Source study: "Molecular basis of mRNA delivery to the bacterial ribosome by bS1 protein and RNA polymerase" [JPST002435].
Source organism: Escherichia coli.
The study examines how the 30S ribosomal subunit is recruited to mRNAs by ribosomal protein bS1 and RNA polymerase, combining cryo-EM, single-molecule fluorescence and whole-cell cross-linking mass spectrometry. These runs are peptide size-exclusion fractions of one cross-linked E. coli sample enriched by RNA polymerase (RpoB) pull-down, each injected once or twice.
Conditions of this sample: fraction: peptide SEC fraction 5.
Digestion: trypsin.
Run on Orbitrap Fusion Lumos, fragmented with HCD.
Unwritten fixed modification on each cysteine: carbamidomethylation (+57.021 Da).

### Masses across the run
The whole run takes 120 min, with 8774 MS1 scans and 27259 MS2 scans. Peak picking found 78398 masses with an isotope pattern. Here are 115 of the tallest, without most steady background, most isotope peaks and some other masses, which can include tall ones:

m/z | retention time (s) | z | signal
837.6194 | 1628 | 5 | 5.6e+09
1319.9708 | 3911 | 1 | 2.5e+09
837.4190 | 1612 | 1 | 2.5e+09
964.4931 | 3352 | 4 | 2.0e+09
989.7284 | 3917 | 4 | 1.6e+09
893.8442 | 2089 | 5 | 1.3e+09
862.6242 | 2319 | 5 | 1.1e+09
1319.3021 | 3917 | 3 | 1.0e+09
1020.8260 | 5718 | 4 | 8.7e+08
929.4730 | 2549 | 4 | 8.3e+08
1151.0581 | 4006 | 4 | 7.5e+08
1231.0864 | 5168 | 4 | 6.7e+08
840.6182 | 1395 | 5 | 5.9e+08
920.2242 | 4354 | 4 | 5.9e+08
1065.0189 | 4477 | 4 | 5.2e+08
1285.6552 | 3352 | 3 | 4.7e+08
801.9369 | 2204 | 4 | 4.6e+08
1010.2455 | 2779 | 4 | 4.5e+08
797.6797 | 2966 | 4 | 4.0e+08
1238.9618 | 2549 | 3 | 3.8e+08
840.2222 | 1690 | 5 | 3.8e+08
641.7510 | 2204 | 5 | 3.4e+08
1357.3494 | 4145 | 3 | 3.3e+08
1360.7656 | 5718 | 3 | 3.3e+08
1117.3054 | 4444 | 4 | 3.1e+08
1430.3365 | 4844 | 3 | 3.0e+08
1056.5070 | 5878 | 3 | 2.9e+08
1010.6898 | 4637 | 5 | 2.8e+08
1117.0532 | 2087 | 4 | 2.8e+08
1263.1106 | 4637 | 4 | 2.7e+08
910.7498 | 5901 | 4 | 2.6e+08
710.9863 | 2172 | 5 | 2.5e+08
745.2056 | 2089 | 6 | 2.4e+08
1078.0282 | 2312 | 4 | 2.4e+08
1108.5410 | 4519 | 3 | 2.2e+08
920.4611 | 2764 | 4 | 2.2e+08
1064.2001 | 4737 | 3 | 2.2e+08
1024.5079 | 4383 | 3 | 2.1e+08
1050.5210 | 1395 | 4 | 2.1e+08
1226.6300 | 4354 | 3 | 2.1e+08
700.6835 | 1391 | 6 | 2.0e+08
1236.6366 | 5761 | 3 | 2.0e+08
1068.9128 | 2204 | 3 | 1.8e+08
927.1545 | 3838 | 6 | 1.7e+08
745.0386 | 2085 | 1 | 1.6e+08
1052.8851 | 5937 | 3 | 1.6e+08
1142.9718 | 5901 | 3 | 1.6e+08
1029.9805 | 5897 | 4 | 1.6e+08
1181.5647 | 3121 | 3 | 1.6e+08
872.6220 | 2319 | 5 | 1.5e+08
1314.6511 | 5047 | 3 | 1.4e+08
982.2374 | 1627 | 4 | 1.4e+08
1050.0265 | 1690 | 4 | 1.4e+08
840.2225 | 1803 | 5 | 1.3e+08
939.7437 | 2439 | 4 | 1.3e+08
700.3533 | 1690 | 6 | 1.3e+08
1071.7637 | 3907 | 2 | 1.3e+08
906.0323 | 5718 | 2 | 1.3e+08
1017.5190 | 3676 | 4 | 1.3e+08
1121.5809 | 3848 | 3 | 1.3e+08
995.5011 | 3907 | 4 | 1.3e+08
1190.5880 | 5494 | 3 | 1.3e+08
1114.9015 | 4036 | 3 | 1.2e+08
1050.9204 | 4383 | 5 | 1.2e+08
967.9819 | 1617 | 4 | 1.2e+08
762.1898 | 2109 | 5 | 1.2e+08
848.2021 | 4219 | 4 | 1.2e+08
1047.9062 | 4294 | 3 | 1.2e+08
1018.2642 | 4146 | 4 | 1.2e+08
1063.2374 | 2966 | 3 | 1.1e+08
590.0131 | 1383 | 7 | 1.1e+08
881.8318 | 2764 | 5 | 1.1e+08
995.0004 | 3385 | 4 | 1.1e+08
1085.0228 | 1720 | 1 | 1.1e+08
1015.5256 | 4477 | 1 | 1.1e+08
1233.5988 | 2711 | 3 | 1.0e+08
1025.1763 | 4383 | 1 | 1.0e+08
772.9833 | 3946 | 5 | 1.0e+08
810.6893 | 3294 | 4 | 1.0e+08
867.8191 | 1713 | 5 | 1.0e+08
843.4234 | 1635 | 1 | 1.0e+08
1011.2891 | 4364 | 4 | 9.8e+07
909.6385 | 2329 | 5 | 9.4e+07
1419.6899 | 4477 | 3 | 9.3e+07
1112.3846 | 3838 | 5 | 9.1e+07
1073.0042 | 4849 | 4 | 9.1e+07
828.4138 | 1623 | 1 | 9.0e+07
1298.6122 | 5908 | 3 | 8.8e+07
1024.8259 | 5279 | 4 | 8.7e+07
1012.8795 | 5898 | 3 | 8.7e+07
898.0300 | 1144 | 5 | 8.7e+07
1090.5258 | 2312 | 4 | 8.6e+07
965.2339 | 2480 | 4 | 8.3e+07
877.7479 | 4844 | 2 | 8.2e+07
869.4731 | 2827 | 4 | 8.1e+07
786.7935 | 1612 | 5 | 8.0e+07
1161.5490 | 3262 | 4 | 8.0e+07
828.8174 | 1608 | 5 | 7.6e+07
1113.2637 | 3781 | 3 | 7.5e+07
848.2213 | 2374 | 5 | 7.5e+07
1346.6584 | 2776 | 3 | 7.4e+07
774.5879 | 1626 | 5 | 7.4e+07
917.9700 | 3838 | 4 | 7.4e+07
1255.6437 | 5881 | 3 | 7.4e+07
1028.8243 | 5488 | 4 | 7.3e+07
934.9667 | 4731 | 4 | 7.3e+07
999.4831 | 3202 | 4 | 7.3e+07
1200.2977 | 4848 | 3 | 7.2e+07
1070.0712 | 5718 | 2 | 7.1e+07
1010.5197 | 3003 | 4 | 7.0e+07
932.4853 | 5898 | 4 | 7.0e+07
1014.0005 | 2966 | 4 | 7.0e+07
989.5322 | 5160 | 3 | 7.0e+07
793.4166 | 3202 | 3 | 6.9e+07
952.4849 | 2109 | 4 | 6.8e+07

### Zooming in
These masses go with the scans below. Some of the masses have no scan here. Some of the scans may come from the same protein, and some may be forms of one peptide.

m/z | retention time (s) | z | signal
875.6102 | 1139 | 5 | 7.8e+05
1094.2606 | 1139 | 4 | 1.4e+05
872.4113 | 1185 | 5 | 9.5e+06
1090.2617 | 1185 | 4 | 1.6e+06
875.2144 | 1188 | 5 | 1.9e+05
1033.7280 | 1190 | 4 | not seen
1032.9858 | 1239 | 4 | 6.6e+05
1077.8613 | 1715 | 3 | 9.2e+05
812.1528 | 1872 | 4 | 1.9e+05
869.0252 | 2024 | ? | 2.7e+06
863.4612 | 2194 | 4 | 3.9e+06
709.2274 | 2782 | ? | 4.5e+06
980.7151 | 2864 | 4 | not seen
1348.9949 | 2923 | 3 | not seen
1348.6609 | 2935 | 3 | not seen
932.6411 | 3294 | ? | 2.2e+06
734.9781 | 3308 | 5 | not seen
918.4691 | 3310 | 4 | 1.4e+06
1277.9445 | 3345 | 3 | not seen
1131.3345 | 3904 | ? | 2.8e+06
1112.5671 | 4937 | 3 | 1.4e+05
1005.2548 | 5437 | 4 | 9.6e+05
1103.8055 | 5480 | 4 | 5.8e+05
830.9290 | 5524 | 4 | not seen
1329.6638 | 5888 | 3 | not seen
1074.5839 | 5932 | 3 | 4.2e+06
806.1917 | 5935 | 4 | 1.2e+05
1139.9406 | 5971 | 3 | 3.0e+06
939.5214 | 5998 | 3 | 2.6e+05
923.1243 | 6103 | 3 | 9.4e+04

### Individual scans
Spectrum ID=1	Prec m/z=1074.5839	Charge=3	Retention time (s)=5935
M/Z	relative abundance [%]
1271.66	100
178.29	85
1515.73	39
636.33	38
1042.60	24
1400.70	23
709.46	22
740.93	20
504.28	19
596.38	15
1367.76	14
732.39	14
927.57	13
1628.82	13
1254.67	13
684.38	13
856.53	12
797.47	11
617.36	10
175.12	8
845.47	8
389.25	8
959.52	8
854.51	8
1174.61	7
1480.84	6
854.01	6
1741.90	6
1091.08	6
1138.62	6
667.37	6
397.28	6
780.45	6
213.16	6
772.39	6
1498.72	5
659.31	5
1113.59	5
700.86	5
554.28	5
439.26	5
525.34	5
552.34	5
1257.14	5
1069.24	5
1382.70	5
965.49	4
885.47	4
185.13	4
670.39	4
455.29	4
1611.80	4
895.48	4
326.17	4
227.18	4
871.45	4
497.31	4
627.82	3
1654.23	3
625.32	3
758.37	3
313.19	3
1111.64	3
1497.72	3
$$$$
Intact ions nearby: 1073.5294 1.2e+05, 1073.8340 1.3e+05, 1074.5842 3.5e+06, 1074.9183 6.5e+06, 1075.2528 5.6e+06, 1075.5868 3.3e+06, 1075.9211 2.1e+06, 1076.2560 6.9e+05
Hits:
* VLLAQALFADPDILLLDEPTNNLDIDTIR | 0.99
Peak identities:
y11: 1271.66
y13: 1515.73
y11++: 636.33
b10: 1042.60
y12: 1400.70
b7: 709.46
y4: 504.28
b6: 596.38
b13: 1367.76
y6: 732.39
b9: 927.57
y14: 1628.82
b12: 1254.67
b8: 856.53
y5: 617.36
y1: 175.12
y7: 845.47
y3: 389.25
y8: 959.52
y10: 1174.61
b14: 1480.84
y15: 1741.90
b4: 397.28
b2: 213.16
y13-NH3: 1498.72
y12++: 700.86
internal PDIL: 439.26
b5: 525.34
internal PDILL: 552.34
y22++: 1257.14
y12-H2O: 1382.70
internal LA: 185.13
internal DILL: 455.29
y14-NH3: 1611.80
internal PDI: 326.17
internal LL: 227.18
y15++: 871.45
y11-NH3++: 627.82
y13++: 758.37
internal LAQ: 313.19
y13-H2O: 1497.72

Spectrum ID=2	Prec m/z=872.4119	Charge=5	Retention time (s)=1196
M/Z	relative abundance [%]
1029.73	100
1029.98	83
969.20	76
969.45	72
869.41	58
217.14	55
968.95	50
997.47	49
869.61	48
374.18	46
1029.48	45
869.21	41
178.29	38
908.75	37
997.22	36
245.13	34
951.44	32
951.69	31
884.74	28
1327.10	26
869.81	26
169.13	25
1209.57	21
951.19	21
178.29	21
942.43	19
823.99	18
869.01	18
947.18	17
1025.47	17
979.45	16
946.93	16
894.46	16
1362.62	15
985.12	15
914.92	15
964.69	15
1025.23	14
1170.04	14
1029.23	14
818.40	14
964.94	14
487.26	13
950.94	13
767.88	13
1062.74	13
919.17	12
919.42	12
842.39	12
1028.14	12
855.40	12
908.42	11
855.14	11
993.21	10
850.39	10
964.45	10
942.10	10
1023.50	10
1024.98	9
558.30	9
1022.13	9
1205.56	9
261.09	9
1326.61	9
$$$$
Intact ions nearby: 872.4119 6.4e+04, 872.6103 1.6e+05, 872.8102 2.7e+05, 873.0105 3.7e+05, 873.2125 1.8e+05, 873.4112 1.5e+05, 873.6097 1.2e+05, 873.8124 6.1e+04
Hits:
* LMEIAQQQHAQQQTAGADASANNAKDDDVVDAEFEEVKDK | 0.90
Peak identities:
precursor-NH3^5 iso2: 869.41
a2: 217.14
precursor-NH3^5 iso3: 869.61
b3: 374.18
precursor-NH3^5 iso1: 869.21
b2: 245.13
y25+++: 884.74
y25++ iso1: 1327.10
y10: 1209.57
y27+++ iso1: 942.43
precursor-NH3^5: 869.01
y18-NH3++ iso1: 1025.47
y7: 894.46
b14++: 818.40
b4: 487.26
b13++: 767.88
y26+++: 908.42
y27+++: 942.10
y8: 1023.50
y18-NH3++: 1024.98
b5: 558.30
y25++: 1326.61

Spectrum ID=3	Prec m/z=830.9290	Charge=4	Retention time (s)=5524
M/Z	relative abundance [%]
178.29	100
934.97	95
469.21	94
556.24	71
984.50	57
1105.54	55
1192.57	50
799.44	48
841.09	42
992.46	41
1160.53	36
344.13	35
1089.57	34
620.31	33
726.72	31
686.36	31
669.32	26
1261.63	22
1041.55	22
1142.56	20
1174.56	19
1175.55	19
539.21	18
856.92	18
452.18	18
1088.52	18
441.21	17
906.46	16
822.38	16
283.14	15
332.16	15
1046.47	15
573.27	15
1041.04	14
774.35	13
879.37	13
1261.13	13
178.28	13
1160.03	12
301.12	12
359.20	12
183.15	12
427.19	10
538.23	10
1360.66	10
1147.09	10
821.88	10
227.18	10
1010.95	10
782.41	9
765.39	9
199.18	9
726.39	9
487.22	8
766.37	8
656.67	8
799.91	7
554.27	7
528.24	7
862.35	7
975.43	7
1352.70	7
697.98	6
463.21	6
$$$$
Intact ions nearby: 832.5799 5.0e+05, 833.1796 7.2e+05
Hits:
* IIACDLLPMDPIVGVDFLQGDFRDELVMK isolated at M+1 | 0.90
Peak identities:
y16++: 934.97
y17++: 984.50
y10-NH3: 1192.57
b7: 799.44
y22+++: 841.09
internal PMD: 344.13
y19++: 1089.57
y19+++: 726.72
b6: 686.36
y22++ iso1: 1261.63
y18++ iso1: 1041.55
b10: 1142.56
y14++: 856.92
y15++: 906.46
b5: 573.27
y18++: 1041.04
y22++: 1261.13
internal QGD: 301.12
y20++: 1147.09
b2: 227.18
a2: 199.18
y17+++: 656.67
internal PMDPI: 554.27
b12: 1352.70

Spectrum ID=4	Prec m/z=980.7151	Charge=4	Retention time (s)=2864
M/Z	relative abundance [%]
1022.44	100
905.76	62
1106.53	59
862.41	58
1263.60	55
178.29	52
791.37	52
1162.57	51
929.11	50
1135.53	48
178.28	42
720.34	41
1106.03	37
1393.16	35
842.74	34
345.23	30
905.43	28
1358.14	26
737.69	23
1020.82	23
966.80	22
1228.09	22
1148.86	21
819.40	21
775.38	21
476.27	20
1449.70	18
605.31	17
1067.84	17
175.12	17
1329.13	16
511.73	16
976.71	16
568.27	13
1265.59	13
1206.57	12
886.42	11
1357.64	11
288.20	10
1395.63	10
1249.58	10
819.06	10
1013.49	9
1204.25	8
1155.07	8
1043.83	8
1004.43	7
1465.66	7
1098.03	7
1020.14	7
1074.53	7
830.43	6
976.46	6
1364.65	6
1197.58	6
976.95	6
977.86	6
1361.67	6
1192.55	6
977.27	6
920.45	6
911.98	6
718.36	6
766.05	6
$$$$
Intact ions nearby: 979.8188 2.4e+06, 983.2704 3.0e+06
Hits:
* AM(+15.99)QQILSQPHRPTAVFCGGDIMAMGALCAADEMGLR | 0.85
Peak identities:
y9: 1022.44
b25+++ iso1: 905.76
b20++ iso1: 1106.53
y8: 862.41
y12: 1263.60
y7: 791.37
b21++: 1162.57
b26+++: 929.11
y10: 1135.53
y6: 720.34
b20++: 1106.03
b26++: 1393.16
b23+++: 842.74
y3: 345.23
b25+++: 905.43
b25++ iso1: 1358.14
b20+++: 737.69
b27+++: 966.80
b22++: 1228.09
b32+++: 1148.86
b22+++ iso1: 819.40
b21+++: 775.38
y4: 476.27
b27++: 1449.70
y5: 605.31
y1: 175.12
b24++: 1329.13
y9++: 511.73
precursor-NH3++++ iso1: 976.71
y10++: 568.27
y11: 1206.57
b24+++: 886.42
b25++: 1357.64
y2: 288.20
b22+++: 819.06
b29+++: 1043.83
y9-H2O: 1004.43
y14: 1465.66
b28+++: 1020.14
precursor-NH3++++: 976.46
b33+++: 1192.55

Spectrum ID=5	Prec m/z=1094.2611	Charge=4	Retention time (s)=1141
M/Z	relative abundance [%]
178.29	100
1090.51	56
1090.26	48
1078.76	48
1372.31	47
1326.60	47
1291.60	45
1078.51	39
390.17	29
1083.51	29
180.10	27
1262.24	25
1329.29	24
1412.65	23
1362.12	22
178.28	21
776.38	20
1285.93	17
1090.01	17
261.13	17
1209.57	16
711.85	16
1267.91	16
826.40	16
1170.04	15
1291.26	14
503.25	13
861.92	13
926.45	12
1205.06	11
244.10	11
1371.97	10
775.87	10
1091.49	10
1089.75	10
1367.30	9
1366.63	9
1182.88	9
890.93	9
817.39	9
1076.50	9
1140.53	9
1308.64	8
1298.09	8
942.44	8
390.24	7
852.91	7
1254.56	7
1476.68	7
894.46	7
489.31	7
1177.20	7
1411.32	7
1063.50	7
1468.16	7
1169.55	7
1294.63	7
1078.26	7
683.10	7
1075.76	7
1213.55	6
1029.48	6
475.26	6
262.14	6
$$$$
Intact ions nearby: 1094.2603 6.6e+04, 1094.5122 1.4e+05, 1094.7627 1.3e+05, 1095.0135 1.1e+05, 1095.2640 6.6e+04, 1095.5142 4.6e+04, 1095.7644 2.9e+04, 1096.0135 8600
Compared with scan 2, the neutral mass is about 15.99 Da heavier. The peaks in common include scan 2's y7, y10 and y25++. Moved by the same mass, divided by the ion's charge: scan 2's b2 to 261.13, b3 to 390.17, b4 to 503.25, b13++ to 775.87, b14++ to 826.40.
Hits:
* LM(+15.99)EIAQQQHAQQQTAGADASANNAKDDDVVDAEFEEVKDK | 0.90
Peak identities:
y19++: 1090.51
precursor-NH3++++ iso1: 1090.26
y38+++ iso1: 1372.31
y25++: 1326.60
y36+++ iso1: 1291.60
b3: 390.17
y27++: 1412.65
y26++: 1362.12
precursor-NH3++++: 1090.01
b2: 261.13
y10: 1209.57
b12++: 711.85
b14++: 826.40
y21++ iso1: 1170.04
y36+++: 1291.26
b4: 503.25
b15++: 861.92
y22++: 1205.06
y38+++: 1371.97
b13++: 775.87
b14-H2O++: 817.39
y11: 1308.64
y24++: 1298.09
y3: 390.24
b15-H2O++: 852.91
y28++: 1476.68
y7: 894.46
y4: 489.31
y28-NH3++: 1468.16
y21++: 1169.55
b11: 1294.63
precursor-CH4SO++++: 1078.26
a4: 475.26
y2: 262.14

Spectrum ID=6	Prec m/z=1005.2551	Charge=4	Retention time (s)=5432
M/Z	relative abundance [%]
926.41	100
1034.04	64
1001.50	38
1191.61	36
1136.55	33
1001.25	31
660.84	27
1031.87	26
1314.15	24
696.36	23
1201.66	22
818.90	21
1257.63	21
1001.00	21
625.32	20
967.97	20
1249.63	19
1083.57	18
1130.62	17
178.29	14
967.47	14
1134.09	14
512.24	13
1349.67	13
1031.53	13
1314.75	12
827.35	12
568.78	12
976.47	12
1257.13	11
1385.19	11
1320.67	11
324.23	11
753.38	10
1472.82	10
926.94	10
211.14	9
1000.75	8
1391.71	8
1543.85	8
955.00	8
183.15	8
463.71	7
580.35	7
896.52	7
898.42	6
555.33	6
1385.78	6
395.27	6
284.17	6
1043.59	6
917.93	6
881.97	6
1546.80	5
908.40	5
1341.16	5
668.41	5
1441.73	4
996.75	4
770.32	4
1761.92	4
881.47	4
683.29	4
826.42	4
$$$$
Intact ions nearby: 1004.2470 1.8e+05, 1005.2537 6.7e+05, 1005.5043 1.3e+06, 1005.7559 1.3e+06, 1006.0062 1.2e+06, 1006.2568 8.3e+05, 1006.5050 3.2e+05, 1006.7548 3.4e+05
Hits:
* HSGQSWSGVPIIAANMDTVGTFSMASALASFDILTAVHK | 0.99
Peak identities:
b9: 926.41
y20++: 1034.04
precursor-NH3++++ iso2: 1001.50
y23++: 1191.61
b11: 1136.55
precursor-NH3++++ iso1: 1001.25
b13++: 660.84
y30+++ iso1: 1031.87
y25++: 1314.15
b14++: 696.36
y11: 1201.66
b16++: 818.90
y24++ iso1: 1257.63
precursor-NH3++++: 1001.00
b12++: 625.32
b19-NH3++: 967.97
b12: 1249.63
y21++: 1083.57
y10: 1130.62
b19-H2O++: 967.47
y22++: 1134.09
b10++: 512.24
y26++: 1349.67
y30+++: 1031.53
y12: 1314.75
b8: 827.35
b11++: 568.78
b19++: 976.47
y24++: 1257.13
y27++: 1385.19
b13: 1320.67
internal PII: 324.23
b15++: 753.38
y14: 1472.82
b18++: 926.94
internal PI: 211.14
precursor-H2O++++: 1000.75
b14: 1391.71
y15: 1543.85
y18++: 955.00
internal PI-CO: 183.15
b9++: 463.71
internal PIIAAN: 580.35
y8: 896.52
a9: 898.42
y5: 555.33
y13: 1385.78
internal PIIA: 395.27
y2: 284.17
y9: 1043.59
b18-H2O++: 917.93
y17++ iso1: 881.97
y30++: 1546.80
b9-H2O: 908.40
y26-NH3++: 1341.16
y6: 668.41
y28++: 1441.73
b7: 770.32
y17: 1761.92
y17++: 881.47
b6: 683.29

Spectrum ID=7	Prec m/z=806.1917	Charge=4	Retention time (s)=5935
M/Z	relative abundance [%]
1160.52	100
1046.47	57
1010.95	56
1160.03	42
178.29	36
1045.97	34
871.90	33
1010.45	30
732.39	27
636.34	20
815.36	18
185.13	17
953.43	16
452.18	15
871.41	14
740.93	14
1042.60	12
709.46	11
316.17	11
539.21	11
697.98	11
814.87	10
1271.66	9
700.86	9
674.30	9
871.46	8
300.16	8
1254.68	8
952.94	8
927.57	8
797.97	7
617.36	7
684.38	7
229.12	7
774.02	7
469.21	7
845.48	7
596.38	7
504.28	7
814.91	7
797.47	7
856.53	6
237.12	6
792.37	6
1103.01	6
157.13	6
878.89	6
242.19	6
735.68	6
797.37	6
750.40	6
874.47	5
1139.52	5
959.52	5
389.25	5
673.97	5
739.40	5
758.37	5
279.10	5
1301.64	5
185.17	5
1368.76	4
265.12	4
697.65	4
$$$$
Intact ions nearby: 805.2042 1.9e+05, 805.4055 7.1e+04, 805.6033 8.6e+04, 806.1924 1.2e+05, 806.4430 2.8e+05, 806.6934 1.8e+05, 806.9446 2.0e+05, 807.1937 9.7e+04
Same neutral mass as scan 1, at another charge and at about the same time. Recurring here: that scan's y6, y7, y8, y11, y11++, y12++, y13++ and y15++.
Hits:
* VLLAQALFADPDILLLDEPTNNLDIDTIR | 0.99
Peak identities:
y6: 732.39
y11++: 636.34
b10: 1042.60
b7: 709.46
y11: 1271.66
y12++: 700.86
y15++: 871.46
b12: 1254.68
b9: 927.57
y5: 617.36
y7: 845.48
b6: 596.38
y4: 504.28
y14++: 814.91
b8: 856.53
y8: 959.52
y3: 389.25
y13++: 758.37
a2: 185.17

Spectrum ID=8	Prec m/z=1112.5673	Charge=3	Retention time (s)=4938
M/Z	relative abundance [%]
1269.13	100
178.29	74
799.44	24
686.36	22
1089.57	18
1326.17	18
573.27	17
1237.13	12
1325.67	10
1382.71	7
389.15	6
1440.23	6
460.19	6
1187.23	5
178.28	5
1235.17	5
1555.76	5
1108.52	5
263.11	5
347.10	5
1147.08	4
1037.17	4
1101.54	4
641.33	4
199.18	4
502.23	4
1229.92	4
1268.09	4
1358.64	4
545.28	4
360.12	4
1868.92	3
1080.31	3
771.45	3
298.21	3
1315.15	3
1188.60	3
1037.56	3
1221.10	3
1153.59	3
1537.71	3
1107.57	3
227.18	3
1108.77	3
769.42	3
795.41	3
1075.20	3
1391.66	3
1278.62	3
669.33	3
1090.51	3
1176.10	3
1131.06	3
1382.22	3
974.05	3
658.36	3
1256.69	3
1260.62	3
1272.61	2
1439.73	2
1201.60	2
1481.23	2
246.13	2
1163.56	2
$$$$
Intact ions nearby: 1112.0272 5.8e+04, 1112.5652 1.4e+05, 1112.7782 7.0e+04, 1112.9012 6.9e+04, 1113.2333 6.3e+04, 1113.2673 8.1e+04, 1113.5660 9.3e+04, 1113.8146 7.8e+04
Hits:
* IIACDLLPM(+15.99)DPIVGVDFLQGDFRDELVMK | 0.90
Peak identities:
y22++: 1269.13
b7: 799.44
b6: 686.36
y19++: 1089.57
y23++ iso1: 1326.17
b5: 573.27
y22-CH4SO++: 1237.13
y23++: 1325.67
y24++ iso1: 1382.71
internal CDL: 389.15
y25++ iso1: 1440.23
internal IACD: 460.19
internal ACD: 347.10
y20++: 1147.08
y27+++: 1037.17
a2: 199.18
internal CDLL: 502.23
a5: 545.28
internal PM(+15.99)D: 360.12
y16: 1868.92
a7: 771.45
b3: 298.21
y8: 1037.56
b2: 227.18
y11++: 669.33
y24++: 1382.22
a6: 658.36
y22-NH3++: 1260.62
y25++: 1439.73

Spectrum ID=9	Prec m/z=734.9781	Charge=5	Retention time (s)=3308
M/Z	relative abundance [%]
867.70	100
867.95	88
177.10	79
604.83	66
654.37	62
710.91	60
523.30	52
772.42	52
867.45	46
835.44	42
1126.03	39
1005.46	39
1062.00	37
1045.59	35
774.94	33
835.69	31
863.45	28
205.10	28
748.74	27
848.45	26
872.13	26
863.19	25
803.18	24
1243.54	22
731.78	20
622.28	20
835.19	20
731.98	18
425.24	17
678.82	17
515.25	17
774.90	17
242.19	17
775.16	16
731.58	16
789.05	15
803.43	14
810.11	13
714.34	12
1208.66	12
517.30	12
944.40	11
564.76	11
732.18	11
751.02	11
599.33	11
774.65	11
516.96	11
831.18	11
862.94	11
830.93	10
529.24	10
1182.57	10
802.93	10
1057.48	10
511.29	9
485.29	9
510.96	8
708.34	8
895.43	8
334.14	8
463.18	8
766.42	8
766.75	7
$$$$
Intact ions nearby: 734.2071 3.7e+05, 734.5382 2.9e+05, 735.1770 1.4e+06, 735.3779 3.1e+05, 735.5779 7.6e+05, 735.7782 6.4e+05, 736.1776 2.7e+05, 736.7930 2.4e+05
Hits:
* GFEEICHALADIATTHQDIQIVYPVHLNPNVR | 0.99
Peak identities:
a2: 177.10
y10++: 604.83
y11++: 654.37
y12++: 710.91
y9++: 523.30
y20+++: 772.42
b20++: 1126.03
b18++: 1005.46
b19++: 1062.00
y9: 1045.59
y13++: 774.94
b2: 205.10
y19+++: 748.74
y22+++: 848.45
y23+++: 872.13
b11: 1243.54
precursor-NH3^5 iso1: 731.78
b11++: 622.28
precursor-NH3^5 iso2: 731.98
y7++: 425.24
b12++: 678.82
precursor-NH3^5: 731.58
y21+++: 810.11
b13++: 714.34
y10: 1208.66
y13+++ iso1: 517.30
b8: 944.40
b10++: 564.76
precursor-NH3^5 iso3: 732.18
b20+++: 751.02
y5: 599.33
y13+++: 516.96
b9++: 529.24
b21++: 1182.57
b9: 1057.48
y4: 485.29
b19+++: 708.34
b3: 334.14
b4: 463.18
y13-NH3++: 766.42

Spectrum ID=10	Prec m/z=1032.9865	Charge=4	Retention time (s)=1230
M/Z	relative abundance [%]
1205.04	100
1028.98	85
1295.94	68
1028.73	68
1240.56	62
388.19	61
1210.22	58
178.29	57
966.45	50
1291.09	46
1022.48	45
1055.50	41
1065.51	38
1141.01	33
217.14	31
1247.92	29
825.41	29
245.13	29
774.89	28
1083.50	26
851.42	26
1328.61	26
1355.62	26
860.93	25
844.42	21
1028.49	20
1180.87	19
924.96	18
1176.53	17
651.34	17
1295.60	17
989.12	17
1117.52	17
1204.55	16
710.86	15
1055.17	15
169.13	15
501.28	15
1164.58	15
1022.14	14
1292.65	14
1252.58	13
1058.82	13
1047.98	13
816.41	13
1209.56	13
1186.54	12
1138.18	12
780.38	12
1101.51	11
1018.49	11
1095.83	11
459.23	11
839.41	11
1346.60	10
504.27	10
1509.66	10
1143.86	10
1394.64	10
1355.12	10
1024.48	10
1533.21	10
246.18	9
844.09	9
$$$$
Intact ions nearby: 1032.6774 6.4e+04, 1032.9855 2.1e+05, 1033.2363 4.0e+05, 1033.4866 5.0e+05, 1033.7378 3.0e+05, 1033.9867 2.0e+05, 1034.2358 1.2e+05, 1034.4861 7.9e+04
Hits:
* LME(+14.02)IAQQQHAQQQTAGADASANNAKDDDVVDAEFEEVK | 0.90
Peak identities:
y23++: 1205.04
precursor-NH3++++ iso1: 1028.98
y36+++ iso1: 1295.94
precursor-NH3++++: 1028.73
y24++: 1240.56
b3: 388.19
y34+++: 1210.22
y8: 966.45
y25++: 1291.09
b29+++ iso1: 1022.48
b30+++ iso1: 1055.50
y9: 1065.51
y21++: 1141.01
a2: 217.14
y35+++: 1247.92
b14++: 825.41
b2: 245.13
b13++: 774.89
y20++: 1083.50
y7: 851.42
y26++ iso1: 1355.62
b15++: 860.93
precursor-H2O++++: 1028.49
b17++: 924.96
y22++: 1176.53
y5: 651.34
y36+++: 1295.60
b28+++: 989.12
b12++: 710.86
b30+++: 1055.17
b4: 501.28
b10: 1164.58
b29+++: 1022.14
b11: 1292.65
y19++: 1047.98
b14-H2O++: 816.41
y33+++: 1186.54
y6: 780.38
internal ME(+14.02)IA: 459.23
y26-NH3++: 1346.60
y4: 504.27
y13: 1509.66
y32+++: 1143.86
y12: 1394.64
y26++: 1355.12
y2: 246.18

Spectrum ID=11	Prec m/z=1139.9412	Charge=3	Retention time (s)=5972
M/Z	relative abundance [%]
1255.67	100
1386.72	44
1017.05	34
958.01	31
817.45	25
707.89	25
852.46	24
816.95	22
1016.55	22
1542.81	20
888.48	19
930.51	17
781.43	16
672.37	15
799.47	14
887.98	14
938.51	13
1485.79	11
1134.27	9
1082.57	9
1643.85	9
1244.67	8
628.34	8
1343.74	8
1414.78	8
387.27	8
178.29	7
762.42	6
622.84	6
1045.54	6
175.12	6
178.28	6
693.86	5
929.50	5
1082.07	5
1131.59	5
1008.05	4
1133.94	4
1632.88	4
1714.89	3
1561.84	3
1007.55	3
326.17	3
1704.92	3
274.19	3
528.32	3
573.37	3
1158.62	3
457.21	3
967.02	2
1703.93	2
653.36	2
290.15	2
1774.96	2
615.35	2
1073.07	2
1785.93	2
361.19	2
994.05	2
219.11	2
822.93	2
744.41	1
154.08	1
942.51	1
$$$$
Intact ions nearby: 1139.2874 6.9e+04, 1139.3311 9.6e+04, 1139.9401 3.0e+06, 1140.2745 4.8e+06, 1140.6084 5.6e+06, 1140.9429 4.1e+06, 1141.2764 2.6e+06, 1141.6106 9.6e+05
Hits:
* PFIGISFPAGSGLVAFAAATGVMPLDMPESVLVR | 0.55
* FPIGISFPAGSGLVAFAAATGVMPLDMPESVLVR | 0.20
The peaks leave doubt about the order of one residue pair.
Peak identities for the leading candidate:
y11: 1255.67
y12: 1386.72
y14: 1542.81
b9: 930.51
y7: 799.47
y13: 1485.79
precursor-NH3+++: 1134.27
y15: 1643.85
b13: 1244.67
y11++: 628.34
b14: 1343.74
b15: 1414.78
y3: 387.27
b7: 762.42
y9: 1045.54
y1: 175.12
y12++: 693.86
b12: 1131.59
precursor-H2O+++: 1133.94
b17: 1632.88
y16: 1714.89
b16: 1561.84
internal PLD: 326.17
b18 iso1: 1704.92
y2: 274.19
b5: 528.32
y5: 573.37
y10: 1158.62
internal MPLD: 457.21
b18: 1703.93
internal AFA: 290.15
b19: 1774.96
b6: 615.35
y17: 1785.93
internal AFAA: 361.19
internal AF: 219.11
b7-H2O: 744.41

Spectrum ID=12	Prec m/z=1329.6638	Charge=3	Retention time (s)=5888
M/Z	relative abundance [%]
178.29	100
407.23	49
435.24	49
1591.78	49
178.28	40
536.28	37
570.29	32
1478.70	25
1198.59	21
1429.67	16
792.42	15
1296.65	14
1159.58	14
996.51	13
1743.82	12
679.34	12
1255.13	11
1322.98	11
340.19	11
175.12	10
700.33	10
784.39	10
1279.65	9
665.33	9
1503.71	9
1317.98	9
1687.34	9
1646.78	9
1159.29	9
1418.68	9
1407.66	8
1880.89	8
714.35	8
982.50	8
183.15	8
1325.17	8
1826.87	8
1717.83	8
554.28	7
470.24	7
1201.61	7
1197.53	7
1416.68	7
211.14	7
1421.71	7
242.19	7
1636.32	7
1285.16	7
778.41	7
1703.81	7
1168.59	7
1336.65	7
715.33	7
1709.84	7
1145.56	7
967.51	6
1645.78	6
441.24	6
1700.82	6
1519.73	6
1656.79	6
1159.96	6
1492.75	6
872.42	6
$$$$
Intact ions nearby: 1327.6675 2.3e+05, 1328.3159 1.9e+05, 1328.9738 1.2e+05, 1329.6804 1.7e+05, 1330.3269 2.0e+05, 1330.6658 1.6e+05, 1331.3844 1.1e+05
Hits:
* IAPIFFNTMEDAGALPIEVDVSNLNM(+15.99)GDVIDVYPYK | 0.90
Peak identities:
y3: 407.23
b15: 1591.78
y4: 570.29
b14: 1478.70
y21++: 1198.59
y12: 1429.67
y15: 1743.82
y22++: 1255.13
internal PIE: 340.19
y6: 784.39
b13: 1407.66
internal PIEVD: 554.28
y10: 1168.59
y12++: 715.33
y14: 1656.79
y15++: 872.42

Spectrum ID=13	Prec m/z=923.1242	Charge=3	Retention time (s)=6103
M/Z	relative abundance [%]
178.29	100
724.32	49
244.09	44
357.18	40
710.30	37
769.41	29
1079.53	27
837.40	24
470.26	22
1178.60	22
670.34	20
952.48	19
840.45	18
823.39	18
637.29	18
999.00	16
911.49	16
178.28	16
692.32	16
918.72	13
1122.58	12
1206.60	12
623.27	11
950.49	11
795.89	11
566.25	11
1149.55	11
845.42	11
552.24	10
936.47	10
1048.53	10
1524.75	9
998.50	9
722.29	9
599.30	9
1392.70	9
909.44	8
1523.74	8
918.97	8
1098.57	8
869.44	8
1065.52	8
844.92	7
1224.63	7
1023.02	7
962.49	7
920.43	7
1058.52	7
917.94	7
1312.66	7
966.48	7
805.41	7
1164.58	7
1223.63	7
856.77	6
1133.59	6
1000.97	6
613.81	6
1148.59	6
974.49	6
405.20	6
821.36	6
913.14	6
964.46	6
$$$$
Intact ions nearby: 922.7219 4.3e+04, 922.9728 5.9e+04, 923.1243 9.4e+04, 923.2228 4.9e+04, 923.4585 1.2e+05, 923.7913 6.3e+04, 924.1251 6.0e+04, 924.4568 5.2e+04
Hits:
* DQIIEAVAAM(+15.99)SVMDVVELISTMEEK | 0.75
Peak identities:
y6: 724.32
b2: 244.09
b3: 357.18
b7: 769.41
y9: 1079.53
y7: 837.40
b4: 470.26
y10: 1178.60
b6: 670.34
b8: 840.45
y5: 637.29
b9: 911.49
y8: 950.49
y21++: 1149.55
y13 iso1: 1524.75
b5: 599.30
y12: 1392.70
y13: 1523.74
y16-NH3++: 920.43
b10: 1058.52
y3: 405.20
y17++: 964.46

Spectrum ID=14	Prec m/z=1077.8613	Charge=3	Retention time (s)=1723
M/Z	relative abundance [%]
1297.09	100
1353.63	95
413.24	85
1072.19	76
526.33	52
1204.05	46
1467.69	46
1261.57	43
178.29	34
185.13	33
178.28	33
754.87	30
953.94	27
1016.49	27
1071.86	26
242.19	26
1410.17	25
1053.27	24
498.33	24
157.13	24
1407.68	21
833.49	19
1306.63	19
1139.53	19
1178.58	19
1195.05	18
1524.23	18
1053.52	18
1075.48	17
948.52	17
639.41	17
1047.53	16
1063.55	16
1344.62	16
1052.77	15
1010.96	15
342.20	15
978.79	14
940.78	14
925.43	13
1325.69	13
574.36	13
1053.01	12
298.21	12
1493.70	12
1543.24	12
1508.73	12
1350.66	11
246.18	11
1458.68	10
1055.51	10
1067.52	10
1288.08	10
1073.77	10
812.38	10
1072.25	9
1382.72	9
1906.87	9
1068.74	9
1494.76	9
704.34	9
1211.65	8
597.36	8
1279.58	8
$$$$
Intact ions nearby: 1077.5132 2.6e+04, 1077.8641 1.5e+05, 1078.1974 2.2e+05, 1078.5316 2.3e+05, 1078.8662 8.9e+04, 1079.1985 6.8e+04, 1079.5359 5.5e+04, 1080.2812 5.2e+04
Hits:
* ALLDILADEKENGPEDTTQDDDMKQSIVK | 0.99
Peak identities:
y23++: 1297.09
y24++: 1353.63
b4: 413.24
precursor-NH3+++: 1072.19
b5: 526.33
y21++: 1204.05
y26++: 1467.69
y22++: 1261.57
b2: 185.13
y13++: 754.87
y17++: 953.94
y27+++: 1016.49
precursor-H2O+++: 1071.86
y25++: 1410.17
a5: 498.33
a2: 157.13
y12: 1407.68
y7: 833.49
y11: 1306.63
y20++: 1139.53
y10: 1178.58
y21-H2O++: 1195.05
y27++: 1524.23
y19++: 1075.48
y8: 948.52
b6: 639.41
y9: 1063.55
y24-H2O++: 1344.62
y18++: 1010.96
internal LLD: 342.20
y26+++: 978.79
y16++: 925.43
b12: 1325.69
y5: 574.36
b3: 298.21
b27++: 1493.70
b28++: 1543.24
y13: 1508.73
y2: 246.18
y26-H2O++: 1458.68
y23-H2O++: 1288.08
y14++: 812.38
b13: 1382.72
y17: 1906.87
y12++: 704.34
b11: 1211.65

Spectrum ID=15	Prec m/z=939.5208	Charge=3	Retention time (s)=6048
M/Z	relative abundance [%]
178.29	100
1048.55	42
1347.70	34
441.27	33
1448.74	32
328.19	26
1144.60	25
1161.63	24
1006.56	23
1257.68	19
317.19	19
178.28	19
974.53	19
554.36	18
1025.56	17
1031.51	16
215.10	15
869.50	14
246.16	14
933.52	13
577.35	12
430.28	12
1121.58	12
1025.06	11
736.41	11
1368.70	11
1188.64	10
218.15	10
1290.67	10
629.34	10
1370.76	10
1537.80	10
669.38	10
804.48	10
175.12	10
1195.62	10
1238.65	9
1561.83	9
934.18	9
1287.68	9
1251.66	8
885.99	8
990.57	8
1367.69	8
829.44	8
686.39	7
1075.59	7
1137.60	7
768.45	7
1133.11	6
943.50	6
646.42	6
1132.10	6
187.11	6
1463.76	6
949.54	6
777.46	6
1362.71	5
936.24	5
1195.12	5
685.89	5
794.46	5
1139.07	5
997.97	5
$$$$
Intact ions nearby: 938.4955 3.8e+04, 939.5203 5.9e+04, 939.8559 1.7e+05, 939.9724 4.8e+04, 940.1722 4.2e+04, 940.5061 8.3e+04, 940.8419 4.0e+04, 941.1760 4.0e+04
Hits:
* DVLLLDVTPLSLGIETMGGVM(+15.99)TTLIAK | 0.75
* DVLLLDVTPLSLGIETM(+15.99)GGVMTTLIAK | 0.25
The fragments leave the site open.
Peak identities for the leading candidate:
b4: 441.27
b3: 328.19
y10: 1006.56
y19++: 974.53
b5: 554.36
y20++ iso1: 1025.56
b2: 215.10
b8: 869.50
precursor-H2O+++: 933.52
y20++: 1025.06
y13 iso1: 1368.70
y23++: 1188.64
y2: 218.15
y15: 1537.80
b6: 669.38
y12: 1238.65
y13: 1367.69
y11: 1137.60
b7: 768.45
y6: 646.42
y22++: 1132.10
a2: 187.11
y14-NH3: 1463.76
y9: 949.54

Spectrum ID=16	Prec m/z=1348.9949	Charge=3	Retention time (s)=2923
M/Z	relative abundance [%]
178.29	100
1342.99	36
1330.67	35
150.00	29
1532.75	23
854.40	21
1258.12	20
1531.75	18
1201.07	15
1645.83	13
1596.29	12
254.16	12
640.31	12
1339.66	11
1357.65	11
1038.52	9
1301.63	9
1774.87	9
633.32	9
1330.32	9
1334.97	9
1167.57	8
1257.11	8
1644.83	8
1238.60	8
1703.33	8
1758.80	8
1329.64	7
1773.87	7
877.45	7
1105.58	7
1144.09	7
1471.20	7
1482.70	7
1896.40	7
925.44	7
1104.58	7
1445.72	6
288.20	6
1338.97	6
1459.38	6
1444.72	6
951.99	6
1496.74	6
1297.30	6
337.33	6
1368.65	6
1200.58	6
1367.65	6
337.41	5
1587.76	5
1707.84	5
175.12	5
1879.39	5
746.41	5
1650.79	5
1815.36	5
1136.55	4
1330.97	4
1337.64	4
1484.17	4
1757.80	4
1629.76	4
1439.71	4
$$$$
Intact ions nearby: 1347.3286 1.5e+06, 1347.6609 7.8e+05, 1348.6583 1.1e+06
Hits:
* RPPSSDVDAIEAEN(+0.98)FESGGALKEISNPENLMLSEELR | 0.90
* RPPSSDVDAIEAENFESGGALKEISNPENLMLSEELR isolated at M+1 | 0.05
Peak identities for the leading candidate:
precursor-H2O+++: 1342.99
y11: 1330.67
y13 iso1: 1532.75
b8: 854.40
y13: 1531.75
b23++: 1201.07
y14 iso1: 1645.83
y29++: 1596.29
b2: 254.16
b6: 640.31
y24++: 1339.66
b10: 1038.52
y15 iso1: 1774.87
y5: 633.32
b11: 1167.57
y14: 1644.83
b12: 1238.60
y31++: 1703.33
b16: 1758.80
y15: 1773.87
y7: 877.45
y9 iso1: 1105.58
y21++: 1144.09
b28++: 1471.20
y35++: 1896.40
b9: 925.44
y9: 1104.58
y12 iso1: 1445.72
y2: 288.20
y12: 1444.72
b13 iso1: 1368.65
b13: 1367.65
y29-NH3++: 1587.76
y1: 175.12
b35++: 1879.39
y6: 746.41
b22++: 1136.55
y26++: 1439.71

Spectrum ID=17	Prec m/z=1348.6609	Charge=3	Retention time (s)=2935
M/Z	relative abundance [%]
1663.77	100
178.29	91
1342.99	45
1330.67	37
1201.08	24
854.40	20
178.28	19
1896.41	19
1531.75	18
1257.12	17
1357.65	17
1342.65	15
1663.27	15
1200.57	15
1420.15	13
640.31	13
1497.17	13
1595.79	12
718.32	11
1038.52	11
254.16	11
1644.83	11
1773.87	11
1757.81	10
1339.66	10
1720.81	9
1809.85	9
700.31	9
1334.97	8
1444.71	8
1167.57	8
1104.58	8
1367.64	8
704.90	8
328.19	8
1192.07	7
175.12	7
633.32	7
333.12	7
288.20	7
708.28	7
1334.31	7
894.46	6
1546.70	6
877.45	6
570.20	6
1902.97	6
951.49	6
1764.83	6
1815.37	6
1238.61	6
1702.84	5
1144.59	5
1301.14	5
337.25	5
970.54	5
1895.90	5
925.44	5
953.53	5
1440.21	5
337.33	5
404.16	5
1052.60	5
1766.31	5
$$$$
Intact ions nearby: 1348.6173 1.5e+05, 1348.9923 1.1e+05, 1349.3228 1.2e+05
Against scan 16, this peptide measures about 1.00 Da lighter. The peaks in common include that scan's y5, y7, y9, y11, y12, y13, y14 and y15. Moved by the same mass, divided by the ion's charge: that scan's b16 to 1757.81, b23++ to 1200.57, y29++ to 1595.79, y31++ to 1702.84, y35++ to 1895.90.
Hits:
* RPPSSDVDAIEAENFESGGALKEISNPENLMLSEELR | 0.99
Peak identities:
precursor-NH3+++: 1342.99
y11: 1330.67
b23++ iso1: 1201.08
b8: 854.40
y35++ iso1: 1896.41
y13: 1531.75
b24++: 1257.12
b26++: 1357.65
precursor-H2O+++: 1342.65
b23++: 1200.57
b6: 640.31
y29++: 1595.79
b10: 1038.52
b2: 254.16
y14: 1644.83
y15: 1773.87
b16: 1757.81
a13: 1339.66
y12: 1444.71
b11: 1167.57
y9: 1104.58
b13: 1367.64
b23-NH3++: 1192.07
y1: 175.12
y5: 633.32
y2: 288.20
y7: 877.45
y16++: 951.49
b12: 1238.61
y31++: 1702.84
y35++: 1895.90
b9: 925.44

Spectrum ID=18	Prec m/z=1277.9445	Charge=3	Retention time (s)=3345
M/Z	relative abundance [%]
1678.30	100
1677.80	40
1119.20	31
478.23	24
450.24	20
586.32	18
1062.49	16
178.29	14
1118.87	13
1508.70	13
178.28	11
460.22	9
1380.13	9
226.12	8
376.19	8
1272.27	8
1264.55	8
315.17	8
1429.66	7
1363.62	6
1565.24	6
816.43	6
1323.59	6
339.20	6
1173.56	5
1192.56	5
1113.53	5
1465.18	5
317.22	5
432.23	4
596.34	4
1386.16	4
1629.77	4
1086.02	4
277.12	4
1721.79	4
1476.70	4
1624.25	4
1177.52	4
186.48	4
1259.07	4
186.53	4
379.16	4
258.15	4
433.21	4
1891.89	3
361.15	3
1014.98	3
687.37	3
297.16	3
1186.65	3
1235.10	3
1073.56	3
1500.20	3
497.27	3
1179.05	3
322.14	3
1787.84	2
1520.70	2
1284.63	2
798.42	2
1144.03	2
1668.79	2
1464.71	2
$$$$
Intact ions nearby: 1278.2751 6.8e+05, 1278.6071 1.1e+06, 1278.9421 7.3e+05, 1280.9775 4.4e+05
Hits:
* TGVGYPQLSAVIECADAAHGLGGMIVSDGGCTTPGDVAK | 0.99
Peak identities:
y34++ iso1: 1678.30
y34++: 1677.80
b5: 478.23
a5: 450.24
y6: 586.32
y11: 1062.49
y31++: 1508.70
b5-H2O: 460.22
y28++: 1380.13
internal PQ: 226.12
precursor-NH3+++: 1272.27
y13: 1264.55
b4: 315.17
y29++: 1429.66
y14: 1363.62
y32++: 1565.24
b8: 816.43
y27++: 1323.59
internal PQL: 339.20
y30++: 1465.18
y3: 317.22
internal PQLSAV: 596.34
y23++: 1086.02
y18: 1721.79
y15: 1476.70
y12: 1177.52
y26++: 1259.07
b3: 258.15
y20: 1891.89
y21++: 1014.98
y7: 687.37
b4-H2O: 297.16
b12: 1186.65
b25++: 1235.10
b11: 1073.56
y31-NH3++: 1500.20
internal PQLSA: 497.27
y25++: 1179.05
y36++: 1787.84
b26++: 1284.63
b8-H2O: 798.42
y34-H2O++: 1668.79

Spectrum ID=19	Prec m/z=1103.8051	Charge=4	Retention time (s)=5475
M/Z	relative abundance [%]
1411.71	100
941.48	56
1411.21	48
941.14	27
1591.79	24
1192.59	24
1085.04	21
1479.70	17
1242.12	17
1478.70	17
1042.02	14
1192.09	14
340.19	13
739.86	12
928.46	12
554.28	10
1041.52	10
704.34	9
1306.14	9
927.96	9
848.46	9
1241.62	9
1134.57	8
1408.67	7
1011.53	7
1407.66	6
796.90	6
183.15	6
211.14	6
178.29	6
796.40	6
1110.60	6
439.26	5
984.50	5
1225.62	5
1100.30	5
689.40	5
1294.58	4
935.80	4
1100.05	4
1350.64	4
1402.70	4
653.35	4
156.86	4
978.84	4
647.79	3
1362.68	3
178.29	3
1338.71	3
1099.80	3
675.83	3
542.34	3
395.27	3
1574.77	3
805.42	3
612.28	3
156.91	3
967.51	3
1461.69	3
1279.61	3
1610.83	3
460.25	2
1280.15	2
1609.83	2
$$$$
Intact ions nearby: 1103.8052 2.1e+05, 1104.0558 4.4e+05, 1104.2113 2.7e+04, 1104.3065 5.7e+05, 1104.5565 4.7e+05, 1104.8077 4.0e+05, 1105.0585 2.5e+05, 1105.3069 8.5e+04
Relative to scan 12, the neutral mass is about 425.22 Da heavier. Recurring here: that scan's b13, b14 and b15. Shifted by that mass, divided by the ion's charge: scan 12's y12++ to 927.96 (y16++ here), y15++ to 1085.04 (y19++ here), y21++ to 1411.21 (y25++ here).
Hits:
* IAPIFFNTMEDAGALPIEVDVSNLNMGDVIDVYPYKGEVR | 0.99
Peak identities:
y25++ iso1: 1411.71
y25+++ iso1: 941.48
y25++: 1411.21
y25+++: 941.14
b15: 1591.79
y21++ iso1: 1192.59
y19++: 1085.04
b14 iso1: 1479.70
y22++ iso1: 1242.12
b14: 1478.70
y18++ iso1: 1042.02
y21++: 1192.09
internal PIE: 340.19
y16++ iso1: 928.46
internal PIEVD: 554.28
y18++: 1041.52
y23++: 1306.14
y16++: 927.96
y7: 848.46
y22++: 1241.62
y20++: 1134.57
b13 iso1: 1408.67
y8: 1011.53
b13: 1407.66
y14-NH3++: 796.90
internal PI-CO: 183.15
internal PI: 211.14
y9: 1110.60
internal PIEV: 439.26
y17++: 984.50
y10: 1225.62
b6: 689.40
b12: 1350.64
y25-NH3++: 1402.70
internal PIEVDV: 653.35
y26+++: 978.84
y24++: 1362.68
y11: 1338.71
b5: 542.34
b4: 395.27
b15-NH3: 1574.77
y14++: 805.42
b14-NH3: 1461.69
b11: 1279.61
y14 iso1: 1610.83
y4: 460.25
y14: 1609.83

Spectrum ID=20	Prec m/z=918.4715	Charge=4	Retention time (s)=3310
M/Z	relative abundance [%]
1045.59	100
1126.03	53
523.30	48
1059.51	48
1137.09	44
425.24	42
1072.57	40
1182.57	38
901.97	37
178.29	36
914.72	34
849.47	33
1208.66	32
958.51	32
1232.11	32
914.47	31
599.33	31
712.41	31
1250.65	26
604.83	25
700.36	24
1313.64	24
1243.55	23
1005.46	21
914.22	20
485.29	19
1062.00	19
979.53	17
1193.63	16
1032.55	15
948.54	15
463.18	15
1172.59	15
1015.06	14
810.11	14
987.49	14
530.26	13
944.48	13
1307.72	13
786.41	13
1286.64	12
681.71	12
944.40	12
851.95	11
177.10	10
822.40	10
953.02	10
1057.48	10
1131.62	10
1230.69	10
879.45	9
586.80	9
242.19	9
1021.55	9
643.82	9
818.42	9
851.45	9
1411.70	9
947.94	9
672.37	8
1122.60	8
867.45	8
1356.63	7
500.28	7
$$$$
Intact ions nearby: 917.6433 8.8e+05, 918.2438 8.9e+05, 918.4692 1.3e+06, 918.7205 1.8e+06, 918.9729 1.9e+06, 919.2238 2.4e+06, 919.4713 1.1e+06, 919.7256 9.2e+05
Same neutral mass as scan 9, in a different charge state and at about the same time. The peaks in common include scan 9's y4, y5, y7++, y9, y9++, y10, y10++ and y21+++.
Hits:
* GFEEICHALADIATTHQDIQIVYPVHLNPNVR | 0.99
Peak identities:
y9: 1045.59
b20++: 1126.03
y9++: 523.30
y7++: 425.24
b21++: 1182.57
precursor-NH3++++ iso2: 914.72
y7: 849.47
y10: 1208.66
b22++: 1232.11
precursor-NH3++++ iso1: 914.47
y5: 599.33
y6: 712.41
y10++: 604.83
b23++: 1313.64
b11: 1243.55
b18++: 1005.46
precursor-NH3++++: 914.22
y4: 485.29
b19++: 1062.00
y27+++: 1032.55
y8: 948.54
b4: 463.18
y21+++: 810.11
y11: 1307.72
b8: 944.40
a2: 177.10
y16++: 953.02
b9: 1057.48
y17++: 1021.55
b25++: 1411.70
b17++: 947.94
y19++: 1122.60
y30++++: 867.45
b12: 1356.63
Probable second peptide in the scan: RTEITANSADINLEDLITQEDVVVTLSHQGYVK (4+, m/z 918.73): b4 500.28, b6 672.37, b7 786.41, y7 818.42, b9 944.48, b10 1059.51, y10 1131.62, b11 1172.59, y11 1230.69, b12 1286.64

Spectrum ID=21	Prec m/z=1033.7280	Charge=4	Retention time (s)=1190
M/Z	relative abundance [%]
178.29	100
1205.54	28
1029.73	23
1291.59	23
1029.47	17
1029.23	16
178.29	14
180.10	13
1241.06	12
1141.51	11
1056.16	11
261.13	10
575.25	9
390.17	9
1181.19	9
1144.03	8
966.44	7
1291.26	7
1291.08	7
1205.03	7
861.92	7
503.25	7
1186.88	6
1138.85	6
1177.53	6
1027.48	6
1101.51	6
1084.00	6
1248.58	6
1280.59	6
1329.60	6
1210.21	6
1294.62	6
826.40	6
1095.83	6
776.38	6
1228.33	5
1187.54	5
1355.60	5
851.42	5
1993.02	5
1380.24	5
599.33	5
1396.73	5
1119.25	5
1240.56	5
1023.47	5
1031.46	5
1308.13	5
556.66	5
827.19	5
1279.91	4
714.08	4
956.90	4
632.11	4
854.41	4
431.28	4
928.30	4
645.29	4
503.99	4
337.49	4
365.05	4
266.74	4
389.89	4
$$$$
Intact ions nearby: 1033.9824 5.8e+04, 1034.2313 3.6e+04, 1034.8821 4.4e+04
Hits:
* LM(+15.99)EIAQQQHAQQQTAGADASANN(+0.98)AKDDDVVDAEFEEVK | 0.40
* LM(+15.99)EIAQQQHAQQQTAGADASAN(+0.98)NAKDDDVVDAEFEEVK | 0.35
The fragments leave the site open.
Peak identities for the leading candidate:
y23++: 1205.54
precursor-NH3++++ iso1: 1029.73
y25++: 1291.59
precursor-NH3++++: 1029.47
precursor-H2O++++: 1029.23
y24++: 1241.06
y21++: 1141.51
b30+++: 1056.16
b2: 261.13
b3: 390.17
y8: 966.44
y36+++: 1291.26
b15++: 861.92
b4: 503.25
y33+++: 1186.88
y31+++: 1101.51
y20++: 1084.00
b34+++: 1210.21
b11: 1294.62
b14++: 826.40
y26++: 1355.60
y7: 851.42

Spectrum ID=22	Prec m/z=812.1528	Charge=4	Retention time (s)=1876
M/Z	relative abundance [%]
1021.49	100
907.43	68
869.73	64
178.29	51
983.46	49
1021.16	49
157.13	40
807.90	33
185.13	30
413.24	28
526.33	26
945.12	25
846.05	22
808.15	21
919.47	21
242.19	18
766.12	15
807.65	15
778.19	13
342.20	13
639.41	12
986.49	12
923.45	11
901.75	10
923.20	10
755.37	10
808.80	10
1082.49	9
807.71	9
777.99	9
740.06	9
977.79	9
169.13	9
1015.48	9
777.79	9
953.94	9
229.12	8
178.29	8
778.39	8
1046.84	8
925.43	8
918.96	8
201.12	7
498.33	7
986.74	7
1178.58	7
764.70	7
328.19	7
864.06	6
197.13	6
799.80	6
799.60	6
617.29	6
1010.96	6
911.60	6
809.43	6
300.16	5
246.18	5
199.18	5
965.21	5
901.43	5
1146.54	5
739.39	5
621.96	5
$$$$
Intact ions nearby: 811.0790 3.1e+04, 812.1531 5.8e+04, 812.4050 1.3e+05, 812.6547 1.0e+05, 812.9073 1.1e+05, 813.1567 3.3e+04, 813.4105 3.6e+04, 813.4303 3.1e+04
Relative to scan 14, this peptide measures about 14.02 Da heavier. The peaks in common include that scan's b4, b5, b6, y2, y10, y16++, y17++ and y18++. Shifted by that mass, divided by the ion's charge: that scan's y19++ to 1082.49, y20++ to 1146.54, y26+++ to 983.46, y27+++ to 1021.16.
Hits:
* ALLDILADEKE(+14.02)NGPEDTTQDDDMKQSIVK | 0.80
* ALLDILADE(+14.02)KENGPEDTTQDDDMKQSIVK | 0.05
The fragments leave the site open.
Peak identities for the leading candidate:
y27+++ iso1: 1021.49
y24+++: 907.43
y23+++: 869.73
y26+++: 983.46
y27+++: 1021.16
a2: 157.13
precursor-NH3++++: 807.90
b2: 185.13
b4: 413.24
b5: 526.33
y25+++: 945.12
y22+++: 846.05
precursor-NH3++++ iso1: 808.15
y27++++: 766.12
precursor-H2O++++: 807.65
internal LLD: 342.20
b6: 639.41
y19++: 1082.49
y21+++: 807.71
y17++: 953.94
internal LD: 229.12
y16++: 925.43
internal SI: 201.12
a5: 498.33
y10: 1178.58
y20+++: 764.70
y16+++: 617.29
y18++: 1010.96
internal LAD: 300.16
y2: 246.18
y20++: 1146.54

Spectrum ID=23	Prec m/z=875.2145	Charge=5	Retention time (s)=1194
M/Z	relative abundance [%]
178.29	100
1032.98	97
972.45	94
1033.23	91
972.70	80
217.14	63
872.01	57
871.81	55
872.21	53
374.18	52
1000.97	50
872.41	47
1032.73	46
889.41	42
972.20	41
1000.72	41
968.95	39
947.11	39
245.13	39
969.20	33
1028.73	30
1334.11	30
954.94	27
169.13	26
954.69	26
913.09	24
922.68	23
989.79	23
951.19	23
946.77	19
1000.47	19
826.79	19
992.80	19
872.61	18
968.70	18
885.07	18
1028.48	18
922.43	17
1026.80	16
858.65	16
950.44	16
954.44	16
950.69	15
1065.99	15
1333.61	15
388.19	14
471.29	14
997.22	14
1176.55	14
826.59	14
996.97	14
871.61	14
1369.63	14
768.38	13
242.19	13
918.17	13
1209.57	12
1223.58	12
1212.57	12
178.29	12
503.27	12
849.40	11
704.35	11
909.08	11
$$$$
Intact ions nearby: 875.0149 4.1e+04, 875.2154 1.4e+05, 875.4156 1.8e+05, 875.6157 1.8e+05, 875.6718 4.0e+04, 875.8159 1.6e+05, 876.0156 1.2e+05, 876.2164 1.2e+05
Hits: unknown

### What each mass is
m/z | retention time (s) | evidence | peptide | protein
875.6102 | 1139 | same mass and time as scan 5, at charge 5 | LM(+15.99)EIAQQQHAQQQTAGADASANNAKDDDVVDAEFEEVKDK | dnaK
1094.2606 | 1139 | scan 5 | LM(+15.99)EIAQQQHAQQQTAGADASANNAKDDDVVDAEFEEVKDK | dnaK
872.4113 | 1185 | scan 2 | LMEIAQQQHAQQQTAGADASANNAKDDDVVDAEFEEVKDK | dnaK
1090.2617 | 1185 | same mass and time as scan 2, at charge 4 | LMEIAQQQHAQQQTAGADASANNAKDDDVVDAEFEEVKDK | dnaK
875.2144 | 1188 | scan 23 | unknown | -
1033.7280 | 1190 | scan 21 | LM(+15.99)EIAQQQHAQQQTAGADASANN(+0.98)AKDDDVVDAEFEEVK (only a guess) | dnaK, if the peptide is right
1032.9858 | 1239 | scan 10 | LME(+14.02)IAQQQHAQQQTAGADASANNAKDDDVVDAEFEEVK | dnaK
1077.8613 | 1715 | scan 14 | ALLDILADEKENGPEDTTQDDDMKQSIVK | rpoS
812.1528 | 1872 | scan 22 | ALLDILADEKE(+14.02)NGPEDTTQDDDMKQSIVK (site uncertain) | rpoS
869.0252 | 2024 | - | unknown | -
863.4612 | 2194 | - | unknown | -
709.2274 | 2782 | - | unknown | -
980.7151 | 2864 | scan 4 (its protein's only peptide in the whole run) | AM(+15.99)QQILSQPHRPTAVFCGGDIMAMGALCAADEMGLR | purR (rests on one peptide)
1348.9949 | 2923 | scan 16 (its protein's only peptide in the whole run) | RPPSSDVDAIEAEN(+0.98)FESGGALKEISNPENLMLSEELR (modification uncertain) | rpoE (rests on one peptide)
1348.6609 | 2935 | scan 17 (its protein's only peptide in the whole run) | RPPSSDVDAIEAENFESGGALKEISNPENLMLSEELR | rpoE (rests on one peptide)
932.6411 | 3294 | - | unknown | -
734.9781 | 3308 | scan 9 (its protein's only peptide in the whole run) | GFEEICHALADIATTHQDIQIVYPVHLNPNVR | wecB (rests on one peptide)
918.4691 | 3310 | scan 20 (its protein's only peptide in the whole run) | GFEEICHALADIATTHQDIQIVYPVHLNPNVR | wecB (rests on one peptide)
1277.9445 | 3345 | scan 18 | TGVGYPQLSAVIECADAAHGLGGMIVSDGGCTTPGDVAK | guaC
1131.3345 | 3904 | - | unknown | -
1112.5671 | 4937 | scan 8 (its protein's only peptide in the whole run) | IIACDLLPM(+15.99)DPIVGVDFLQGDFRDELVMK | rlmE (rests on one peptide)
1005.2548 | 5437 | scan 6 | HSGQSWSGVPIIAANMDTVGTFSMASALASFDILTAVHK | guaC
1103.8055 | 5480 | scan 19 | IAPIFFNTMEDAGALPIEVDVSNLNMGDVIDVYPYKGEVR | acnB
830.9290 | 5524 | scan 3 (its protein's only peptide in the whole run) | IIACDLLPMDPIVGVDFLQGDFRDELVMK isolated at M+1 | rlmE (rests on one peptide)
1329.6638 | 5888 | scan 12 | IAPIFFNTMEDAGALPIEVDVSNLNM(+15.99)GDVIDVYPYK | acnB
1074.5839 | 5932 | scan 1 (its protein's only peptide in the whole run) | VLLAQALFADPDILLLDEPTNNLDIDTIR | ybiT (rests on one peptide)
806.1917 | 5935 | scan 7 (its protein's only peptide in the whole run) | VLLAQALFADPDILLLDEPTNNLDIDTIR | ybiT (rests on one peptide)
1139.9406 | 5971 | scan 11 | PFIGISFPAGSGLVAFAAATGVMPLDMPESVLVR (uncertain) | -
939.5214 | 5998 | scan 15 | DVLLLDVTPLSLGIETMGGVM(+15.99)TTLIAK (site uncertain) | dnaK
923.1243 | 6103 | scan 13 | DQIIEAVAAM(+15.99)SVMDVVELISTMEEK (uncertain) | -

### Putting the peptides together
- Scans 2, 5, 10 and 15: 3 peptides of Chaperone protein DnaK (dnaK, P0A6Z0). These scans cover residues 388-414 and 598-637 of its 638 residues. Scan 21 may belong here too.
- Scans 6 and 18: 2 peptides of GMP reductase (guaC, P60560). These scans cover residues 39-77 and 192-230 of its 347 residues.
- Scans 12 and 19: 2 peptides of Aconitate hydratase B (acnB, P36683). These scans cover residues 278-317 of its 865 residues.